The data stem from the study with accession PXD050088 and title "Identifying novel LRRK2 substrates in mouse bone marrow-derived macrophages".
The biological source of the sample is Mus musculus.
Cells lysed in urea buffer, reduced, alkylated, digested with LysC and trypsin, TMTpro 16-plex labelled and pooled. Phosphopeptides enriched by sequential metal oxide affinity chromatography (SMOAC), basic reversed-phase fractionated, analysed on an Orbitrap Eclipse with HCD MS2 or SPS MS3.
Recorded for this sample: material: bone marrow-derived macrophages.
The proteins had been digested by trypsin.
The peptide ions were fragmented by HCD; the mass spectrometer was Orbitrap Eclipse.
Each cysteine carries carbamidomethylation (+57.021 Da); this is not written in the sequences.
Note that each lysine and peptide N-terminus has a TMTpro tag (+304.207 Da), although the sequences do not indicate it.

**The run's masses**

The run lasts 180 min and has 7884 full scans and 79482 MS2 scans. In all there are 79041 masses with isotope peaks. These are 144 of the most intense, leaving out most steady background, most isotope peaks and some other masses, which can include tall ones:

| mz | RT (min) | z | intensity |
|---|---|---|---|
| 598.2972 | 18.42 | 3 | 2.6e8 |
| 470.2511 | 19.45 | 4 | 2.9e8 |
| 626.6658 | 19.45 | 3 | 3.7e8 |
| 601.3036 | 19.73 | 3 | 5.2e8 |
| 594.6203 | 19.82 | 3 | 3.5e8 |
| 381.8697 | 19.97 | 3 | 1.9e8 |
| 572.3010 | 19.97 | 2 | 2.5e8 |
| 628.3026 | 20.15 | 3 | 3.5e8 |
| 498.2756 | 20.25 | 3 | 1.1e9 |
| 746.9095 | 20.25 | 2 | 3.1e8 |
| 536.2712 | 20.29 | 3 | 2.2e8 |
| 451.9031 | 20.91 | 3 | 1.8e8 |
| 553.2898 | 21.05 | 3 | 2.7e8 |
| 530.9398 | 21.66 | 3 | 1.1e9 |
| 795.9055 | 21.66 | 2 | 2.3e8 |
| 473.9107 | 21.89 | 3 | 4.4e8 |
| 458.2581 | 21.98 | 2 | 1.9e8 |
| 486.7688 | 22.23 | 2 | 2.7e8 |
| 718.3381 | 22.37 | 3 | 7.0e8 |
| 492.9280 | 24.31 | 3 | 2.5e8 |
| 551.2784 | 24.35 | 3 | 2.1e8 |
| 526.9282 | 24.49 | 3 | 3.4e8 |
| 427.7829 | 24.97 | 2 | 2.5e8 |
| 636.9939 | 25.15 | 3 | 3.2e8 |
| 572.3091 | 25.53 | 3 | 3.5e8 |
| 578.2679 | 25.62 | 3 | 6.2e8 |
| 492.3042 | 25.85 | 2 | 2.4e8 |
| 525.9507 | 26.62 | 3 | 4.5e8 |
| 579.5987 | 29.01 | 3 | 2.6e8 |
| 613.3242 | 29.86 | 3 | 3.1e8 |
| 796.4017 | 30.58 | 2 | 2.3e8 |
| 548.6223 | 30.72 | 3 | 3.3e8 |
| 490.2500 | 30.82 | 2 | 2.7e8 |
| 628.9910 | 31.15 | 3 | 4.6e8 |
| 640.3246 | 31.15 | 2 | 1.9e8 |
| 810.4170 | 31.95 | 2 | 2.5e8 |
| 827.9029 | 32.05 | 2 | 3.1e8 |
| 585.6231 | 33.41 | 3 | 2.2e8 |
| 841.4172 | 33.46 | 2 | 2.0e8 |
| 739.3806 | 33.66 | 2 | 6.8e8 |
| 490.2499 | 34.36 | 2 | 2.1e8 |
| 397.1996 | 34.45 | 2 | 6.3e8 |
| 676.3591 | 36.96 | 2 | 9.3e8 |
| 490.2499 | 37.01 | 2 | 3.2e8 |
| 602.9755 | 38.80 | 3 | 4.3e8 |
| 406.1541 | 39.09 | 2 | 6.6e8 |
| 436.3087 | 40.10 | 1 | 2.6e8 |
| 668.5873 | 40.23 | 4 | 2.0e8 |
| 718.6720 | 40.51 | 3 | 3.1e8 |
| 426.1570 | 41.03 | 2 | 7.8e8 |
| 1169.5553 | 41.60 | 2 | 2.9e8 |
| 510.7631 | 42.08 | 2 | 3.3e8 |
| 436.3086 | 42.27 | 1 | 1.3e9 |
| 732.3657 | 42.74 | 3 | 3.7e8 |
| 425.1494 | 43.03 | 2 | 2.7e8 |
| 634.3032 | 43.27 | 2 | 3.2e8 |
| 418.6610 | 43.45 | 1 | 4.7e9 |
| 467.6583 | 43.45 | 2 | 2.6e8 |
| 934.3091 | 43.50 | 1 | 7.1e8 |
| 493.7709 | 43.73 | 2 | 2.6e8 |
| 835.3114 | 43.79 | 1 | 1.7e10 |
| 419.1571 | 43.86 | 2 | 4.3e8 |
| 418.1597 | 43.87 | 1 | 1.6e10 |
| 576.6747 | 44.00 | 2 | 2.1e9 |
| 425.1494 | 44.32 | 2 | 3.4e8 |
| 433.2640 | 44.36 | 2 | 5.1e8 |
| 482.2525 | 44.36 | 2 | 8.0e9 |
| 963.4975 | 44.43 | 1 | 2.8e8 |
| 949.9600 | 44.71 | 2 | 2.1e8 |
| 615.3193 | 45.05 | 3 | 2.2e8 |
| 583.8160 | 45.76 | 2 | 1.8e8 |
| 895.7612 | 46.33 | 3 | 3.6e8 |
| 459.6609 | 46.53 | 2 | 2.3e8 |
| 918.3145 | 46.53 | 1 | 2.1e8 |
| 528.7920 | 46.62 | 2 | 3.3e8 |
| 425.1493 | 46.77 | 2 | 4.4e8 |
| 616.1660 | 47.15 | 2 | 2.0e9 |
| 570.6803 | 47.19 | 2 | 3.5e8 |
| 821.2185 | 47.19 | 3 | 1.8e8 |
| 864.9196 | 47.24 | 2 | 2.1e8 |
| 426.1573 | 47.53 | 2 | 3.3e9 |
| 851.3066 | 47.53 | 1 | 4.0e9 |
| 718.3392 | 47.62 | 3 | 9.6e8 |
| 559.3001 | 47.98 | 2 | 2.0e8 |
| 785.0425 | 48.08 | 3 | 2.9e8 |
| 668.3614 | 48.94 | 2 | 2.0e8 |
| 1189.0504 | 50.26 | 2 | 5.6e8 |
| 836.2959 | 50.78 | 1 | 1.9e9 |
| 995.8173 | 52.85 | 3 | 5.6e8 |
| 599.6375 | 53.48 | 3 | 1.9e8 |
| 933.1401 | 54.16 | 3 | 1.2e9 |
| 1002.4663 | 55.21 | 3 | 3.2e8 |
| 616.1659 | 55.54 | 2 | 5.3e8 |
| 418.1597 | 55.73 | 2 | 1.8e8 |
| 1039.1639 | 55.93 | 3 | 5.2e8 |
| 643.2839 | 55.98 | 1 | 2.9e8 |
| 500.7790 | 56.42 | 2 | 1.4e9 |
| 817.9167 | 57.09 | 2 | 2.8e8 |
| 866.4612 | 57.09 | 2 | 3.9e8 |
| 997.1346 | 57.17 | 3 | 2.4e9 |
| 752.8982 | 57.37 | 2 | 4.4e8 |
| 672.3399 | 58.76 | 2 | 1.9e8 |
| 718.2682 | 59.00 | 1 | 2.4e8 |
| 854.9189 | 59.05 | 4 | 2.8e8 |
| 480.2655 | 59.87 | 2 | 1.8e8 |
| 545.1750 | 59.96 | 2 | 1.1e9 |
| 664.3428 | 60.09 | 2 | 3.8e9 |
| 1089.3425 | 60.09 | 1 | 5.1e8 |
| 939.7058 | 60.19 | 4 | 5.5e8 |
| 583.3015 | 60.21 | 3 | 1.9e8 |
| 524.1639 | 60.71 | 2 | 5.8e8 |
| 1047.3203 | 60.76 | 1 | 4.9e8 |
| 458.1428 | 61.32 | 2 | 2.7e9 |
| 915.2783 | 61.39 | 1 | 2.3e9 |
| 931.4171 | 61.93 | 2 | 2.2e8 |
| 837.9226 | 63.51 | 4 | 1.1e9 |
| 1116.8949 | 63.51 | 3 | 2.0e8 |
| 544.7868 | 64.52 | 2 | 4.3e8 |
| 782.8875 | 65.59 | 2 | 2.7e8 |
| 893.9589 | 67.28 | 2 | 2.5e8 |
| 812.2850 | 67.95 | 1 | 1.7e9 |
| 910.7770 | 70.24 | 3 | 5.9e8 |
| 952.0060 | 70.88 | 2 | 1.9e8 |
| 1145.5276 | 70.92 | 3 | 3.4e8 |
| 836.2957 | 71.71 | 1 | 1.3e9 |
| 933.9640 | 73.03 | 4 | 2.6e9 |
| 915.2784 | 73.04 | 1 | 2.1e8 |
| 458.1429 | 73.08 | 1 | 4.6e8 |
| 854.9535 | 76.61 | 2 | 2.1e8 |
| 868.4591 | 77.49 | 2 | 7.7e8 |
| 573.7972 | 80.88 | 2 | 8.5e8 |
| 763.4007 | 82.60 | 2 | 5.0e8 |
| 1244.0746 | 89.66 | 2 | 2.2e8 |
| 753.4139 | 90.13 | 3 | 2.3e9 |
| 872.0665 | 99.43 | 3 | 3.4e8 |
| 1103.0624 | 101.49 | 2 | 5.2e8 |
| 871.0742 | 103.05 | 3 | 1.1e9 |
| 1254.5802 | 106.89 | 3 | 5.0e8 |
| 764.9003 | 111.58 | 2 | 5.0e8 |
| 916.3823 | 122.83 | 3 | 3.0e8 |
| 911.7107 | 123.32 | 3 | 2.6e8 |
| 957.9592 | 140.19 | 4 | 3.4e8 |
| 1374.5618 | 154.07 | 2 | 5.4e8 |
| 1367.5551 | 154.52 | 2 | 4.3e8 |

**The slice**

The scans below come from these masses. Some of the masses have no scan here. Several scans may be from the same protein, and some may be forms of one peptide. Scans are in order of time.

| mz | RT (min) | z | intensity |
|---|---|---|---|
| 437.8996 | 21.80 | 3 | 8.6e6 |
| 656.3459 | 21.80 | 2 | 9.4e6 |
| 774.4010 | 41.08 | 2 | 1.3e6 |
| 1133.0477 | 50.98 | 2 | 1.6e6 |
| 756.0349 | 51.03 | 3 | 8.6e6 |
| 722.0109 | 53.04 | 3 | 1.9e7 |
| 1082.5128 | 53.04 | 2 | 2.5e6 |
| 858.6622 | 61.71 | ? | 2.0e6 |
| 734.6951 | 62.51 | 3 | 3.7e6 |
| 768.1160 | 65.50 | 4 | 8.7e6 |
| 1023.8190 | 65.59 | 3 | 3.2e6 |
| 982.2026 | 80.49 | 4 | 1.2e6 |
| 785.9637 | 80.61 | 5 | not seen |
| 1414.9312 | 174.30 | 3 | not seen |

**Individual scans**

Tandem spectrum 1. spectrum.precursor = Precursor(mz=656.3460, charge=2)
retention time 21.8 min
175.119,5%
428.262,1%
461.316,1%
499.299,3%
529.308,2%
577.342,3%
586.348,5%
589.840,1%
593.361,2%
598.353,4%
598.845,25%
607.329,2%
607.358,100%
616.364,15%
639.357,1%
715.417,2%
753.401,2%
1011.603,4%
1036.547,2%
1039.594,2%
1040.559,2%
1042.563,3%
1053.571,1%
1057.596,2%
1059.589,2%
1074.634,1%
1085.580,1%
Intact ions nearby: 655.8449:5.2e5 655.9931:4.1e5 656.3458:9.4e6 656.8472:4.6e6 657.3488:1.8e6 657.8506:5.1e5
Best match: RNAS(ph)AGPVR
Confidence: 0.99
Peaks accounted for:
175.119: y1
428.262: y4
461.316: b1
499.299: y5
607.358: prec-H3PO4^2+
639.357: y7-H3PO4
715.417: b4-H3PO4
753.401: y8-H3PO4
1039.594: b8-H3PO4

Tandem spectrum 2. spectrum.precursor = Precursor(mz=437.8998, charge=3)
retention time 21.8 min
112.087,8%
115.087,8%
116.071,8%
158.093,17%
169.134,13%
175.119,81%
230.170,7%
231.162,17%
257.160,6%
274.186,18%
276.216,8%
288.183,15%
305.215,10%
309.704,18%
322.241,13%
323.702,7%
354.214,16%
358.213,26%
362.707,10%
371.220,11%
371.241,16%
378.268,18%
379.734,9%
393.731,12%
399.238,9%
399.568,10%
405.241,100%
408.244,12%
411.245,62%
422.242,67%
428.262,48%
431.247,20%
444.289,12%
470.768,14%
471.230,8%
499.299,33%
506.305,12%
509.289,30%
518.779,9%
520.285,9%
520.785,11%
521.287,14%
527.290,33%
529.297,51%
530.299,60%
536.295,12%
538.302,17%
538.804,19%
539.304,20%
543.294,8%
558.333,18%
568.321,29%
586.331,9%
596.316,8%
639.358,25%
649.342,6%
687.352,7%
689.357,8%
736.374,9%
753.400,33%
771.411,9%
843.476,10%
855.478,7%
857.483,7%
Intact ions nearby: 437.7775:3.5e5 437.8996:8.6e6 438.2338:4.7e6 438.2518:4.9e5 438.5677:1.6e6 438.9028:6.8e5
The same neutral mass as scan 1, in a different charge state and at about the same time. Shared peaks include that scan's y1, y4 and y5.
Best match: RNAS(ph)AGPVR
Confidence: 0.99
Peaks accounted for:
112.087: imm R-NH3
158.093: y1-NH3
175.119: y1
231.162: b1^2+
257.160: y2-NH3
274.186: y2
288.183: b2^2+
305.215: intact tag
323.702: b3^2+
354.214: y3-NH3
358.213: b4-H3PO4^2+
371.241: y3
393.731: b5-H3PO4^2+
405.241: prec-H3PO4^3+
422.242: b6-H3PO4^2+
428.262: y4
470.768: b7-H3PO4^2+
471.230: b6^2+
499.299: y5
558.333: b2-NH3
568.321: y6-H3PO4
639.358: y7-H3PO4
753.400: y8-H3PO4
843.476: b6-H3PO4

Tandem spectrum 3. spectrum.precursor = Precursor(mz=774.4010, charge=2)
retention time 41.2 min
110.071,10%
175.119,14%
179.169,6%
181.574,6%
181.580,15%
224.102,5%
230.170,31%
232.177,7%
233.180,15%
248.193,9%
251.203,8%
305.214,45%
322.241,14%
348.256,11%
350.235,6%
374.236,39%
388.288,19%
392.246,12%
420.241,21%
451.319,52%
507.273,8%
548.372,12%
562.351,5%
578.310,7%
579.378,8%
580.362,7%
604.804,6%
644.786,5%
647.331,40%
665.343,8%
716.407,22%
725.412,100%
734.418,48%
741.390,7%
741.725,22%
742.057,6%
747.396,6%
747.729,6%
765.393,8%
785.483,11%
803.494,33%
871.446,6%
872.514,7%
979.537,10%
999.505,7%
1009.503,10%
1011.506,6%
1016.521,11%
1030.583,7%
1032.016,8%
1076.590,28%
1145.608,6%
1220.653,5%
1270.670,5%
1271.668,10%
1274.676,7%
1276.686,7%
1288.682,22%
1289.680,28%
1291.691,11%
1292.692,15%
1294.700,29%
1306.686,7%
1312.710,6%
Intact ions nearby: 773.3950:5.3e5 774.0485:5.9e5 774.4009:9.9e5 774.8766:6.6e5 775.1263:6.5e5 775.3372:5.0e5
Best match: S(ph)PPSTENK
Confidence: 0.75
Alternatives: S(ph)PPSTNEK (0.10)
These differ by one swap of neighbours.
Peaks accounted for, taking the likeliest candidate:
305.214: intact tag
451.319: y1
725.412: prec-H3PO4^2+
765.393: prec-H2O^2+
979.537: y6
999.505: b7-H3PO4
1076.590: y7

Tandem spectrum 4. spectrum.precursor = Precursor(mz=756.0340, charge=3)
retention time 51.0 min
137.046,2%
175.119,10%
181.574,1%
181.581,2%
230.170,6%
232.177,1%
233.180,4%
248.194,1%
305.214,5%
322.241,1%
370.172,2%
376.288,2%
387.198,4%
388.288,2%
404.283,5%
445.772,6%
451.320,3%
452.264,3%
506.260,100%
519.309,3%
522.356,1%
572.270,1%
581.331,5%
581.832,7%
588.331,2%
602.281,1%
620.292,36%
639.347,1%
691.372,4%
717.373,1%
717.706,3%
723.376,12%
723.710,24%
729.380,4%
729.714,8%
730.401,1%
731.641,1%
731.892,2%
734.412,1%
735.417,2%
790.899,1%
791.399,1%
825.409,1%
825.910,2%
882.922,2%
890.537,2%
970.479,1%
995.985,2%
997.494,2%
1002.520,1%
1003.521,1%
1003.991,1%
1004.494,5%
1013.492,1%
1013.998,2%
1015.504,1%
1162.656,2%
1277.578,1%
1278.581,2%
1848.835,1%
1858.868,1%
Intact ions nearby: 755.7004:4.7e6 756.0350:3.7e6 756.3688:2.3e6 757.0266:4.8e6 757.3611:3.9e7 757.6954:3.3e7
Best match: VDS(ph)SSEDGVDAKPDR with an M+1 precursor
Confidence: 0.50
Alternatives: VDSSS(ph)EDGVDAKPDR with an M+1 precursor (0.15); VDSS(ph)SEDGVDAKPDR with an M+1 precursor (0.10)
The peaks do not settle the modification site.
Peaks accounted for, taking the likeliest candidate:
175.119: y1
305.214: intact tag
370.172: y3-NH3
376.288: a1
387.198: y3
404.283: b1
445.772: y5^2+
519.309: b2
581.331: y8^2+
581.832: y8^2+ isotope
588.331: b3-H3PO4
890.537: y5
1277.578: b10-H3PO4
1278.581: b10-H3PO4 isotope

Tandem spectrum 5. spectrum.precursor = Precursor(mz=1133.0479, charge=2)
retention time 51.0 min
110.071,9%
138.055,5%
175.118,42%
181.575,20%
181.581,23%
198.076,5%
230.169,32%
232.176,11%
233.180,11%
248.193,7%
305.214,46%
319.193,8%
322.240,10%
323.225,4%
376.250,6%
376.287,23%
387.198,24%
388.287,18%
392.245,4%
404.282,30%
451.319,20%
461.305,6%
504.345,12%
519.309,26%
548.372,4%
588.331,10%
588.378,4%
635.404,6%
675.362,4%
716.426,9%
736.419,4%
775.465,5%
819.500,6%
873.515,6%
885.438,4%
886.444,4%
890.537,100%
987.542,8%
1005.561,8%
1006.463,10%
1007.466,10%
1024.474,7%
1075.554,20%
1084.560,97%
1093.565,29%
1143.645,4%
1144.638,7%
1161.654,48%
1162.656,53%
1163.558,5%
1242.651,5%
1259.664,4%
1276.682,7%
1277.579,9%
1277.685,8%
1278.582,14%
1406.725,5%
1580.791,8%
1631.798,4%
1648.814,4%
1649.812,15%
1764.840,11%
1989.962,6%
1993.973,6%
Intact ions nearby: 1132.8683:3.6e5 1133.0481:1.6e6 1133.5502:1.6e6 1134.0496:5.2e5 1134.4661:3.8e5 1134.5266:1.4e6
Best match: VDS(ph)SSEDGVDAKPDR
Confidence: 0.70
Alternatives: VDSS(ph)SEDGVDAKPDR (0.20); VDSSS(ph)EDGVDAKPDR (0.10)
The peaks do not settle the modification site.
Peaks accounted for, taking the likeliest candidate:
175.118: y1
305.214: intact tag
376.287: a1
387.198: y3
404.282: b1
519.309: b2
588.331: b3-H3PO4
675.362: b4-H3PO4
716.426: internal DAKP
819.500: y4
873.515: y5-NH3
890.537: y5
1005.561: y6
1006.463: b7-H3PO4
1007.466: b7-H3PO4 isotope
1143.645: y8-H2O
1161.654: y8
1162.656: y8 isotope
1259.664: y9-NH3
1276.682: y9
1277.579: b10-H3PO4
1277.685: y9 isotope
1278.582: b10-H3PO4 isotope
1648.814: y13-H3PO4

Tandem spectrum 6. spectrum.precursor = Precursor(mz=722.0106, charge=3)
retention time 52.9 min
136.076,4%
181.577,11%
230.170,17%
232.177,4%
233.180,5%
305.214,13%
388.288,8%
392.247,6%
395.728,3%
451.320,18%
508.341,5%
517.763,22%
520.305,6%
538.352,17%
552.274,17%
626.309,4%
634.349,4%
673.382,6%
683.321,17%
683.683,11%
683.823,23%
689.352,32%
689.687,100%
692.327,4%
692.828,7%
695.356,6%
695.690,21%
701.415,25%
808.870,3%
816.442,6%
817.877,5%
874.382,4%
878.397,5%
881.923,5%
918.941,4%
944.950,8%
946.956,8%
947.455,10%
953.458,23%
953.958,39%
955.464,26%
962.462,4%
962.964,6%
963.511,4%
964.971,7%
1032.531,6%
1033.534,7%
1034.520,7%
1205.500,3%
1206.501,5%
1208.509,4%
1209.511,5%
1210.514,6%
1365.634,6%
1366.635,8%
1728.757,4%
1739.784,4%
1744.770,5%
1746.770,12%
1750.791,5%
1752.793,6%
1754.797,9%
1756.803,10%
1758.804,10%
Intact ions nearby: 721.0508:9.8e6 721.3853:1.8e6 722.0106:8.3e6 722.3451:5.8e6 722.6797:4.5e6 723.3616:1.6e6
Best match: SQNREDS(ph)FDYSK
Confidence: 0.99
Peaks accounted for:
136.076: imm Y
305.214: intact tag
392.247: b1
395.728: b4^2+
451.320: y1
517.763: b6^2+
520.305: b2
538.352: y2
552.274: b7-H3PO4^2+
634.349: b3
683.321: b9-H3PO4^2+
683.823: b9-H3PO4^2+ isotope
689.352: prec-H3PO4^3+
701.415: y3
816.442: y4
963.511: y5
1032.531: y6-H3PO4
1033.534: y6-H3PO4 isotope
1034.520: b6
1365.634: b9-H3PO4
1366.635: b9-H3PO4 isotope

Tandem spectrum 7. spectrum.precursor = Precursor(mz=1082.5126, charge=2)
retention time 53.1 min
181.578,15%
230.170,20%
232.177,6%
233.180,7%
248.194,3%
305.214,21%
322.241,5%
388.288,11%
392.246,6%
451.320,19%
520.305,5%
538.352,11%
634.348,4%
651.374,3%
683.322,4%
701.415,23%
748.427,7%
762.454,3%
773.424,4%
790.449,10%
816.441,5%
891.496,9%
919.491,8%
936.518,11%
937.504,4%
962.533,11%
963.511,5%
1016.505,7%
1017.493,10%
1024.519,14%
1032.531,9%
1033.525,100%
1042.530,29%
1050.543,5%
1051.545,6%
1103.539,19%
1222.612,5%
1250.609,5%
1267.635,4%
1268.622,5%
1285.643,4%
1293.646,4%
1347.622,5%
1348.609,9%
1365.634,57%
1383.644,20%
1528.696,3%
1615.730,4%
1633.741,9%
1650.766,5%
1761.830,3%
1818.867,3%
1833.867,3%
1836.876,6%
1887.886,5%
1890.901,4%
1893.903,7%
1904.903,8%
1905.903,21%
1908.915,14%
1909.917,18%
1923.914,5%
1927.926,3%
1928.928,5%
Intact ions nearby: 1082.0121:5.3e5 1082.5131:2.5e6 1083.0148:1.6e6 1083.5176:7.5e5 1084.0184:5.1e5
The same neutral mass as scan 6, at another charge and at about the same time. Shared peaks include scan 6's b1, b2, b3, y1, y2, y3, y4 and y5.
Best match: SQNREDS(ph)FDYSK
Confidence: 0.99
Peaks accounted for:
305.214: intact tag
392.246: b1
451.320: y1
520.305: b2
538.352: y2
634.348: b3
683.322: b9-H3PO4^2+
701.415: y3
762.454: a4
773.424: b4-NH3
790.449: b4
816.441: y4
891.496: a5
919.491: b5
963.511: y5
1016.505: b6-H2O
1017.493: b6-NH3
1032.531: y6-H3PO4
1033.525: prec-H3PO4^2+
1103.539: b7-H3PO4
1250.609: b8-H3PO4
1365.634: b9-H3PO4
1528.696: b10-H3PO4
1615.730: b11-H3PO4

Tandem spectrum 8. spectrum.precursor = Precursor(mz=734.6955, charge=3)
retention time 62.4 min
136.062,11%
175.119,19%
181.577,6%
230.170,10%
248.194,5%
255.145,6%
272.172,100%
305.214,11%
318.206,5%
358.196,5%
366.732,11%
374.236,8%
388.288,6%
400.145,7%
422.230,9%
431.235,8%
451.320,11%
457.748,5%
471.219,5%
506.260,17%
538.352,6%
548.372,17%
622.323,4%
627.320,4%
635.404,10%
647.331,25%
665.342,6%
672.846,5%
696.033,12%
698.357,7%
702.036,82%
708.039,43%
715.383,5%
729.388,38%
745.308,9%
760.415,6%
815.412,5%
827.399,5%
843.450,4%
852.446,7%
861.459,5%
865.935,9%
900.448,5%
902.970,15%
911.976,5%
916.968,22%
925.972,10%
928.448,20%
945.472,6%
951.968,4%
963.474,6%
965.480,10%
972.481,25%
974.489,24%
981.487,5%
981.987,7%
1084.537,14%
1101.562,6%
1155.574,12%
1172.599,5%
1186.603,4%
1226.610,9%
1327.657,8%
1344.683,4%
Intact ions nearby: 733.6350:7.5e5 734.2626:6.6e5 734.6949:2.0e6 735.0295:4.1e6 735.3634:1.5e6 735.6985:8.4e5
Best match: S(ph)TGDITAAGVTEASREPR
Confidence: 0.95
Alternatives: ST(ph)GDITAAGVTEASREPR (0.05)
The peaks do not settle the modification site.
Peaks accounted for, taking the likeliest candidate:
175.119: y1
255.145: y2-NH3
272.172: y2
305.214: intact tag
358.196: y6^2+
622.323: y12^2+
627.320: y5-NH3
647.331: b4-H3PO4
672.846: y13^2+
698.357: y6-NH3
702.036: prec-H3PO4^3+
715.383: y6
729.388: y14^2+
745.308: b4
760.415: b5-H3PO4
815.412: y16^2+
827.399: y7-NH3
852.446: b15-H3PO4^2+
861.459: b6-H3PO4
865.935: y17^2+
916.968: b16-H3PO4^2+
928.448: y8-NH3
945.472: y8
1084.537: y10-NH3
1101.562: y10
1155.574: y11-NH3
1172.599: y11
1226.610: y12-NH3
1327.657: y13-NH3
1344.683: y13

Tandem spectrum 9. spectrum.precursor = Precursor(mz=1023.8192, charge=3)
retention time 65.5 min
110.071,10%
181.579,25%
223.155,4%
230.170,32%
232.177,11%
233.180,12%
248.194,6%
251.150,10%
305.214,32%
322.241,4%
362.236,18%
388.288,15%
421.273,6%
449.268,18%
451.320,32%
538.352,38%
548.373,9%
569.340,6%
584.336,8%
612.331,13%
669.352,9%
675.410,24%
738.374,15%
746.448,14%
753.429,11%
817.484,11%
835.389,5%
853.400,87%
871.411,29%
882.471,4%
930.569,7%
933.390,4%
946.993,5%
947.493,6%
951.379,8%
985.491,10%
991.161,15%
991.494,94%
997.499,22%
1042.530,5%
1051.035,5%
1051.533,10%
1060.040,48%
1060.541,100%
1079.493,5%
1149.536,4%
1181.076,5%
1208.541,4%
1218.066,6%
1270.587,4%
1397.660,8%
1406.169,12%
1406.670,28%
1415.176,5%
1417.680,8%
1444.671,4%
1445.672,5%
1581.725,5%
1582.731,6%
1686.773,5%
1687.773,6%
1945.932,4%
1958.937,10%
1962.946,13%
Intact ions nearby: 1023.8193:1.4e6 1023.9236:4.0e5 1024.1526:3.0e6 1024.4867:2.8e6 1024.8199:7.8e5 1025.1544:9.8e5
Best match: GSYGS(ph)DPEEEEYRQQLAAHSK
Confidence: 0.99
Peaks accounted for:
110.071: imm H
305.214: intact tag
362.236: b1
421.273: a2
449.268: b2
451.320: y1
538.352: y2
584.336: a3
612.331: b3
669.352: b4
675.410: y3
738.374: b5-H3PO4
746.448: y4
753.429: y10^2+
817.484: y5
853.400: b6-H3PO4
882.471: y12^2+
930.569: y6
946.993: y13^2+
947.493: y13^2+ isotope
951.379: b6
991.161: prec-H3PO4^3+
1051.035: y15-H2O^2+
1051.533: y15-NH3^2+
1060.040: y15^2+
1060.541: y15^2+ isotope
1079.493: b8-H3PO4
1208.541: b9-H3PO4

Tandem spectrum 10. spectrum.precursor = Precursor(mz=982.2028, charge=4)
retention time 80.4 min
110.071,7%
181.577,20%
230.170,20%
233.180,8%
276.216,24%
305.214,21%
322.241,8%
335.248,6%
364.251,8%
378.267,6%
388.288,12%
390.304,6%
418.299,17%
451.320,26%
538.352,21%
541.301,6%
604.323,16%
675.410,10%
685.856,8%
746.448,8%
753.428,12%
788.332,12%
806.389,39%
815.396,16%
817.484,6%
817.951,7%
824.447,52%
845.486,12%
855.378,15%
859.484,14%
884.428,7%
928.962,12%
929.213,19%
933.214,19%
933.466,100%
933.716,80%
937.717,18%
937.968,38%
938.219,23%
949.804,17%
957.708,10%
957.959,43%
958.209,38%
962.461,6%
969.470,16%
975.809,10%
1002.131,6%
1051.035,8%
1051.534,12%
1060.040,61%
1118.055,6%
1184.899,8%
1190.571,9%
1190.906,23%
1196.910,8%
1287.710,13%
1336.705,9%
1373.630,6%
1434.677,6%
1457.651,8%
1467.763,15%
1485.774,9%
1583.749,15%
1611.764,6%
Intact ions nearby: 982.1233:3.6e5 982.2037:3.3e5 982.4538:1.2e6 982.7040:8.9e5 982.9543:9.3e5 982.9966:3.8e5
Relative to scan 9, the neutral mass is about 856.35 Da heavier. The peaks in common include that scan's y1, y2, y3, y4, y5, y10^2+ and y15^2+.
Best match: LYQDTRGS(ph)YGS(ph)DPEEEEYRQQLAAHSK
Confidence: 0.80
Alternatives: LYQDTRGS(ph)Y(ph)GSDPEEEEYRQQLAAHSK (0.15)
The peaks do not settle the modification site.
Peaks accounted for, taking the likeliest candidate:
110.071: imm H
305.214: intact tag
390.304: a1
418.299: b1
451.320: y1
538.352: y2
541.301: b6^2+
604.323: b8-H3PO4^2+
675.410: y3
685.856: b9-H3PO4^2+
746.448: y4
753.428: y10^2+
817.484: y5
817.951: y11^2+
824.447: b4
855.378: b12-H3PO4^2+
957.708: prec-H3PO4^4+
1051.035: y15-H2O^2+
1051.534: y15-NH3^2+
1060.040: y15^2+

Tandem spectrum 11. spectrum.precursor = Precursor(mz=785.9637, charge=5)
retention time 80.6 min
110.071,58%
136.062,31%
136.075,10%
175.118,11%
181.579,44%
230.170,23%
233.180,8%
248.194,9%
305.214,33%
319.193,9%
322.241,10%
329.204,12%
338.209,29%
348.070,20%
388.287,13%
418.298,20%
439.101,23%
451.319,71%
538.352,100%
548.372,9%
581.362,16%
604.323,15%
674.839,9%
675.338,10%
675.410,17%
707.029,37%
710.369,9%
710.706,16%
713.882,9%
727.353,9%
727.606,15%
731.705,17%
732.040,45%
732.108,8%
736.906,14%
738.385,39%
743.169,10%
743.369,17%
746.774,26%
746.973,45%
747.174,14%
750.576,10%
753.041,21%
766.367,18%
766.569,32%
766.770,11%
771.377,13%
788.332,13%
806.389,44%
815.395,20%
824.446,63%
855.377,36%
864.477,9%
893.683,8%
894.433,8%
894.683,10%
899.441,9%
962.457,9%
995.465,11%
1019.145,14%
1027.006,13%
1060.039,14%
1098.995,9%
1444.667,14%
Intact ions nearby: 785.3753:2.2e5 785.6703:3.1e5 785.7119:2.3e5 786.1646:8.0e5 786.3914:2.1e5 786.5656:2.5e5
Best match: LYQDTRGS(ph)YGS(ph)DPEEEEYRQQLAAHSK
Confidence: 0.40
Alternatives: LYQDTRGS(ph)Y(ph)GSDPEEEEYRQQLAAHSK (0.20); LYQDT(ph)RGSYGS(ph)DPEEEEYRQQLAAHSK (0.15); LYQDT(ph)RGSY(ph)GSDPEEEEYRQQLAAHSK (0.10)
The peaks do not settle the modification site.
Peaks accounted for, taking the likeliest candidate:
110.071: imm H
136.075: imm Y
305.214: intact tag
329.204: y3-H2O^2+
338.209: y3^2+
418.298: b1
451.319: y1
538.352: y2
581.362: b2
604.323: b8-H3PO4^2+
675.410: y3
707.029: y15^3+
766.367: prec-H3PO4^5+
766.569: prec-H3PO4^5+ isotope
766.770: prec-H3PO4^5+ 2nd isotope
824.446: b4
855.377: b12-H3PO4^2+
1060.039: y15^2+

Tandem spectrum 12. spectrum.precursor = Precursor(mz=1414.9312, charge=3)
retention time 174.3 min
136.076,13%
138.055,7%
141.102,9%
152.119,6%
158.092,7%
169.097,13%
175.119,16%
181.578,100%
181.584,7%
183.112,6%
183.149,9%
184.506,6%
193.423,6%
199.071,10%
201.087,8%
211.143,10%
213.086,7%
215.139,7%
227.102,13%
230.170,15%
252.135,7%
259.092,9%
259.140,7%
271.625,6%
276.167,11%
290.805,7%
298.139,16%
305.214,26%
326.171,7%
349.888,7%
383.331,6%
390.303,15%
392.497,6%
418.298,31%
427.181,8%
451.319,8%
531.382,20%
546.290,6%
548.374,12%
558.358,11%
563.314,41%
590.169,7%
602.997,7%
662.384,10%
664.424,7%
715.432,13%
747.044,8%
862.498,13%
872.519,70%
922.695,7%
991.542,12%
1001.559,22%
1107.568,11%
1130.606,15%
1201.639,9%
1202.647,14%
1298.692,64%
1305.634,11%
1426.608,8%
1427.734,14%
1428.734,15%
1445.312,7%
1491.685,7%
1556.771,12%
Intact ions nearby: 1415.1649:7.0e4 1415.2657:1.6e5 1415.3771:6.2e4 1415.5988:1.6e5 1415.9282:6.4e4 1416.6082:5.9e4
Best match: LIS(ph)DFEDT(ph)DGEGGAYT(ph)DNELEEPAEEPLVSSITR
Confidence: 0.40
Alternatives: LIS(ph)DFEDT(ph)DGEGGAY(ph)TDNELEEPAEEPLVSSITR (0.30); LIS(ph)DFEDTDGEGGAY(ph)T(ph)DNELEEPAEEPLVSSITR (0.15)
The peaks do not settle the modification site.
Peaks accounted for, taking the likeliest candidate:
136.076: imm Y
141.102: internal PA-CO
158.092: y1-NH3
169.097: internal PA
175.119: y1
183.149: internal PL-CO
201.087: internal AE
211.143: internal PL
215.139: internal IT
227.102: internal EP
259.092: internal EE
259.140: y2-NH3
276.167: y2
298.139: internal EPA
305.214: intact tag
390.303: a1
418.298: b1
427.181: internal EEPA
531.382: b2
546.290: y5-NH3
563.314: y5
662.384: y6
715.432: b4-H3PO4
862.498: b5-H3PO4
872.519: y8
991.542: b6-H3PO4
1001.559: y9
1130.606: y10
1201.639: y11
1298.692: y12
1427.734: y13
1428.734: y13 isotope
1556.771: y14

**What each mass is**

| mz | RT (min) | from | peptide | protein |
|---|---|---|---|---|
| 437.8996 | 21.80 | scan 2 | RNAS(ph)AGPVR | Casp7 |
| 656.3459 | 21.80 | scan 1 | RNAS(ph)AGPVR | Casp7 |
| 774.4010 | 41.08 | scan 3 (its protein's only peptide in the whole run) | S(ph)PPSTENK (uncertain) | UPF0547 protein C16orf87 homolog (Q9CR55), if the peptide is right (rests on one peptide) |
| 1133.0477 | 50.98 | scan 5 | VDS(ph)SSEDGVDAKPDR (site uncertain) | Casp7 |
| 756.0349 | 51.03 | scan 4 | VDS(ph)SSEDGVDAKPDR with an M+1 precursor (only a guess) | Casp7, if the peptide is right |
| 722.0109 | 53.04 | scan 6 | SQNREDS(ph)FDYSK | Tjp2 |
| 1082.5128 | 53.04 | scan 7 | SQNREDS(ph)FDYSK | Tjp2 |
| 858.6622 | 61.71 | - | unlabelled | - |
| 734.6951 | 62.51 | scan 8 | S(ph)TGDITAAGVTEASREPR (site uncertain) | Tjp2 |
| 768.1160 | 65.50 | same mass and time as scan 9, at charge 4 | GSYGS(ph)DPEEEEYRQQLAAHSK | Tjp2 |
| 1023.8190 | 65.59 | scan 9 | GSYGS(ph)DPEEEEYRQQLAAHSK | Tjp2 |
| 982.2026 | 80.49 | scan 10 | LYQDTRGS(ph)YGS(ph)DPEEEEYRQQLAAHSK (site uncertain) | Tjp2 |
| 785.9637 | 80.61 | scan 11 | LYQDTRGS(ph)YGS(ph)DPEEEEYRQQLAAHSK (site uncertain) | Tjp2 |
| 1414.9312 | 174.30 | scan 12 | LIS(ph)DFEDT(ph)DGEGGAYT(ph)DNELEEPAEEPLVSSITR (site uncertain) | Tjp2 |

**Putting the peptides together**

- Scans 1, 2 and 5: 2 peptides of Caspase-7 (Casp7, P97864). These scans cover residues 14-28 and 41-49 of its 303 residues. Scan 4 may belong here too.
- Scans 6, 7, 8, 9, 10, 11 and 12: 5 peptides of Tight junction protein 2 (Tjp2, Q9Z0U1). These scans cover residues 441-458, 900-933, 982-993 and 1126-1152 of its 1167 residues.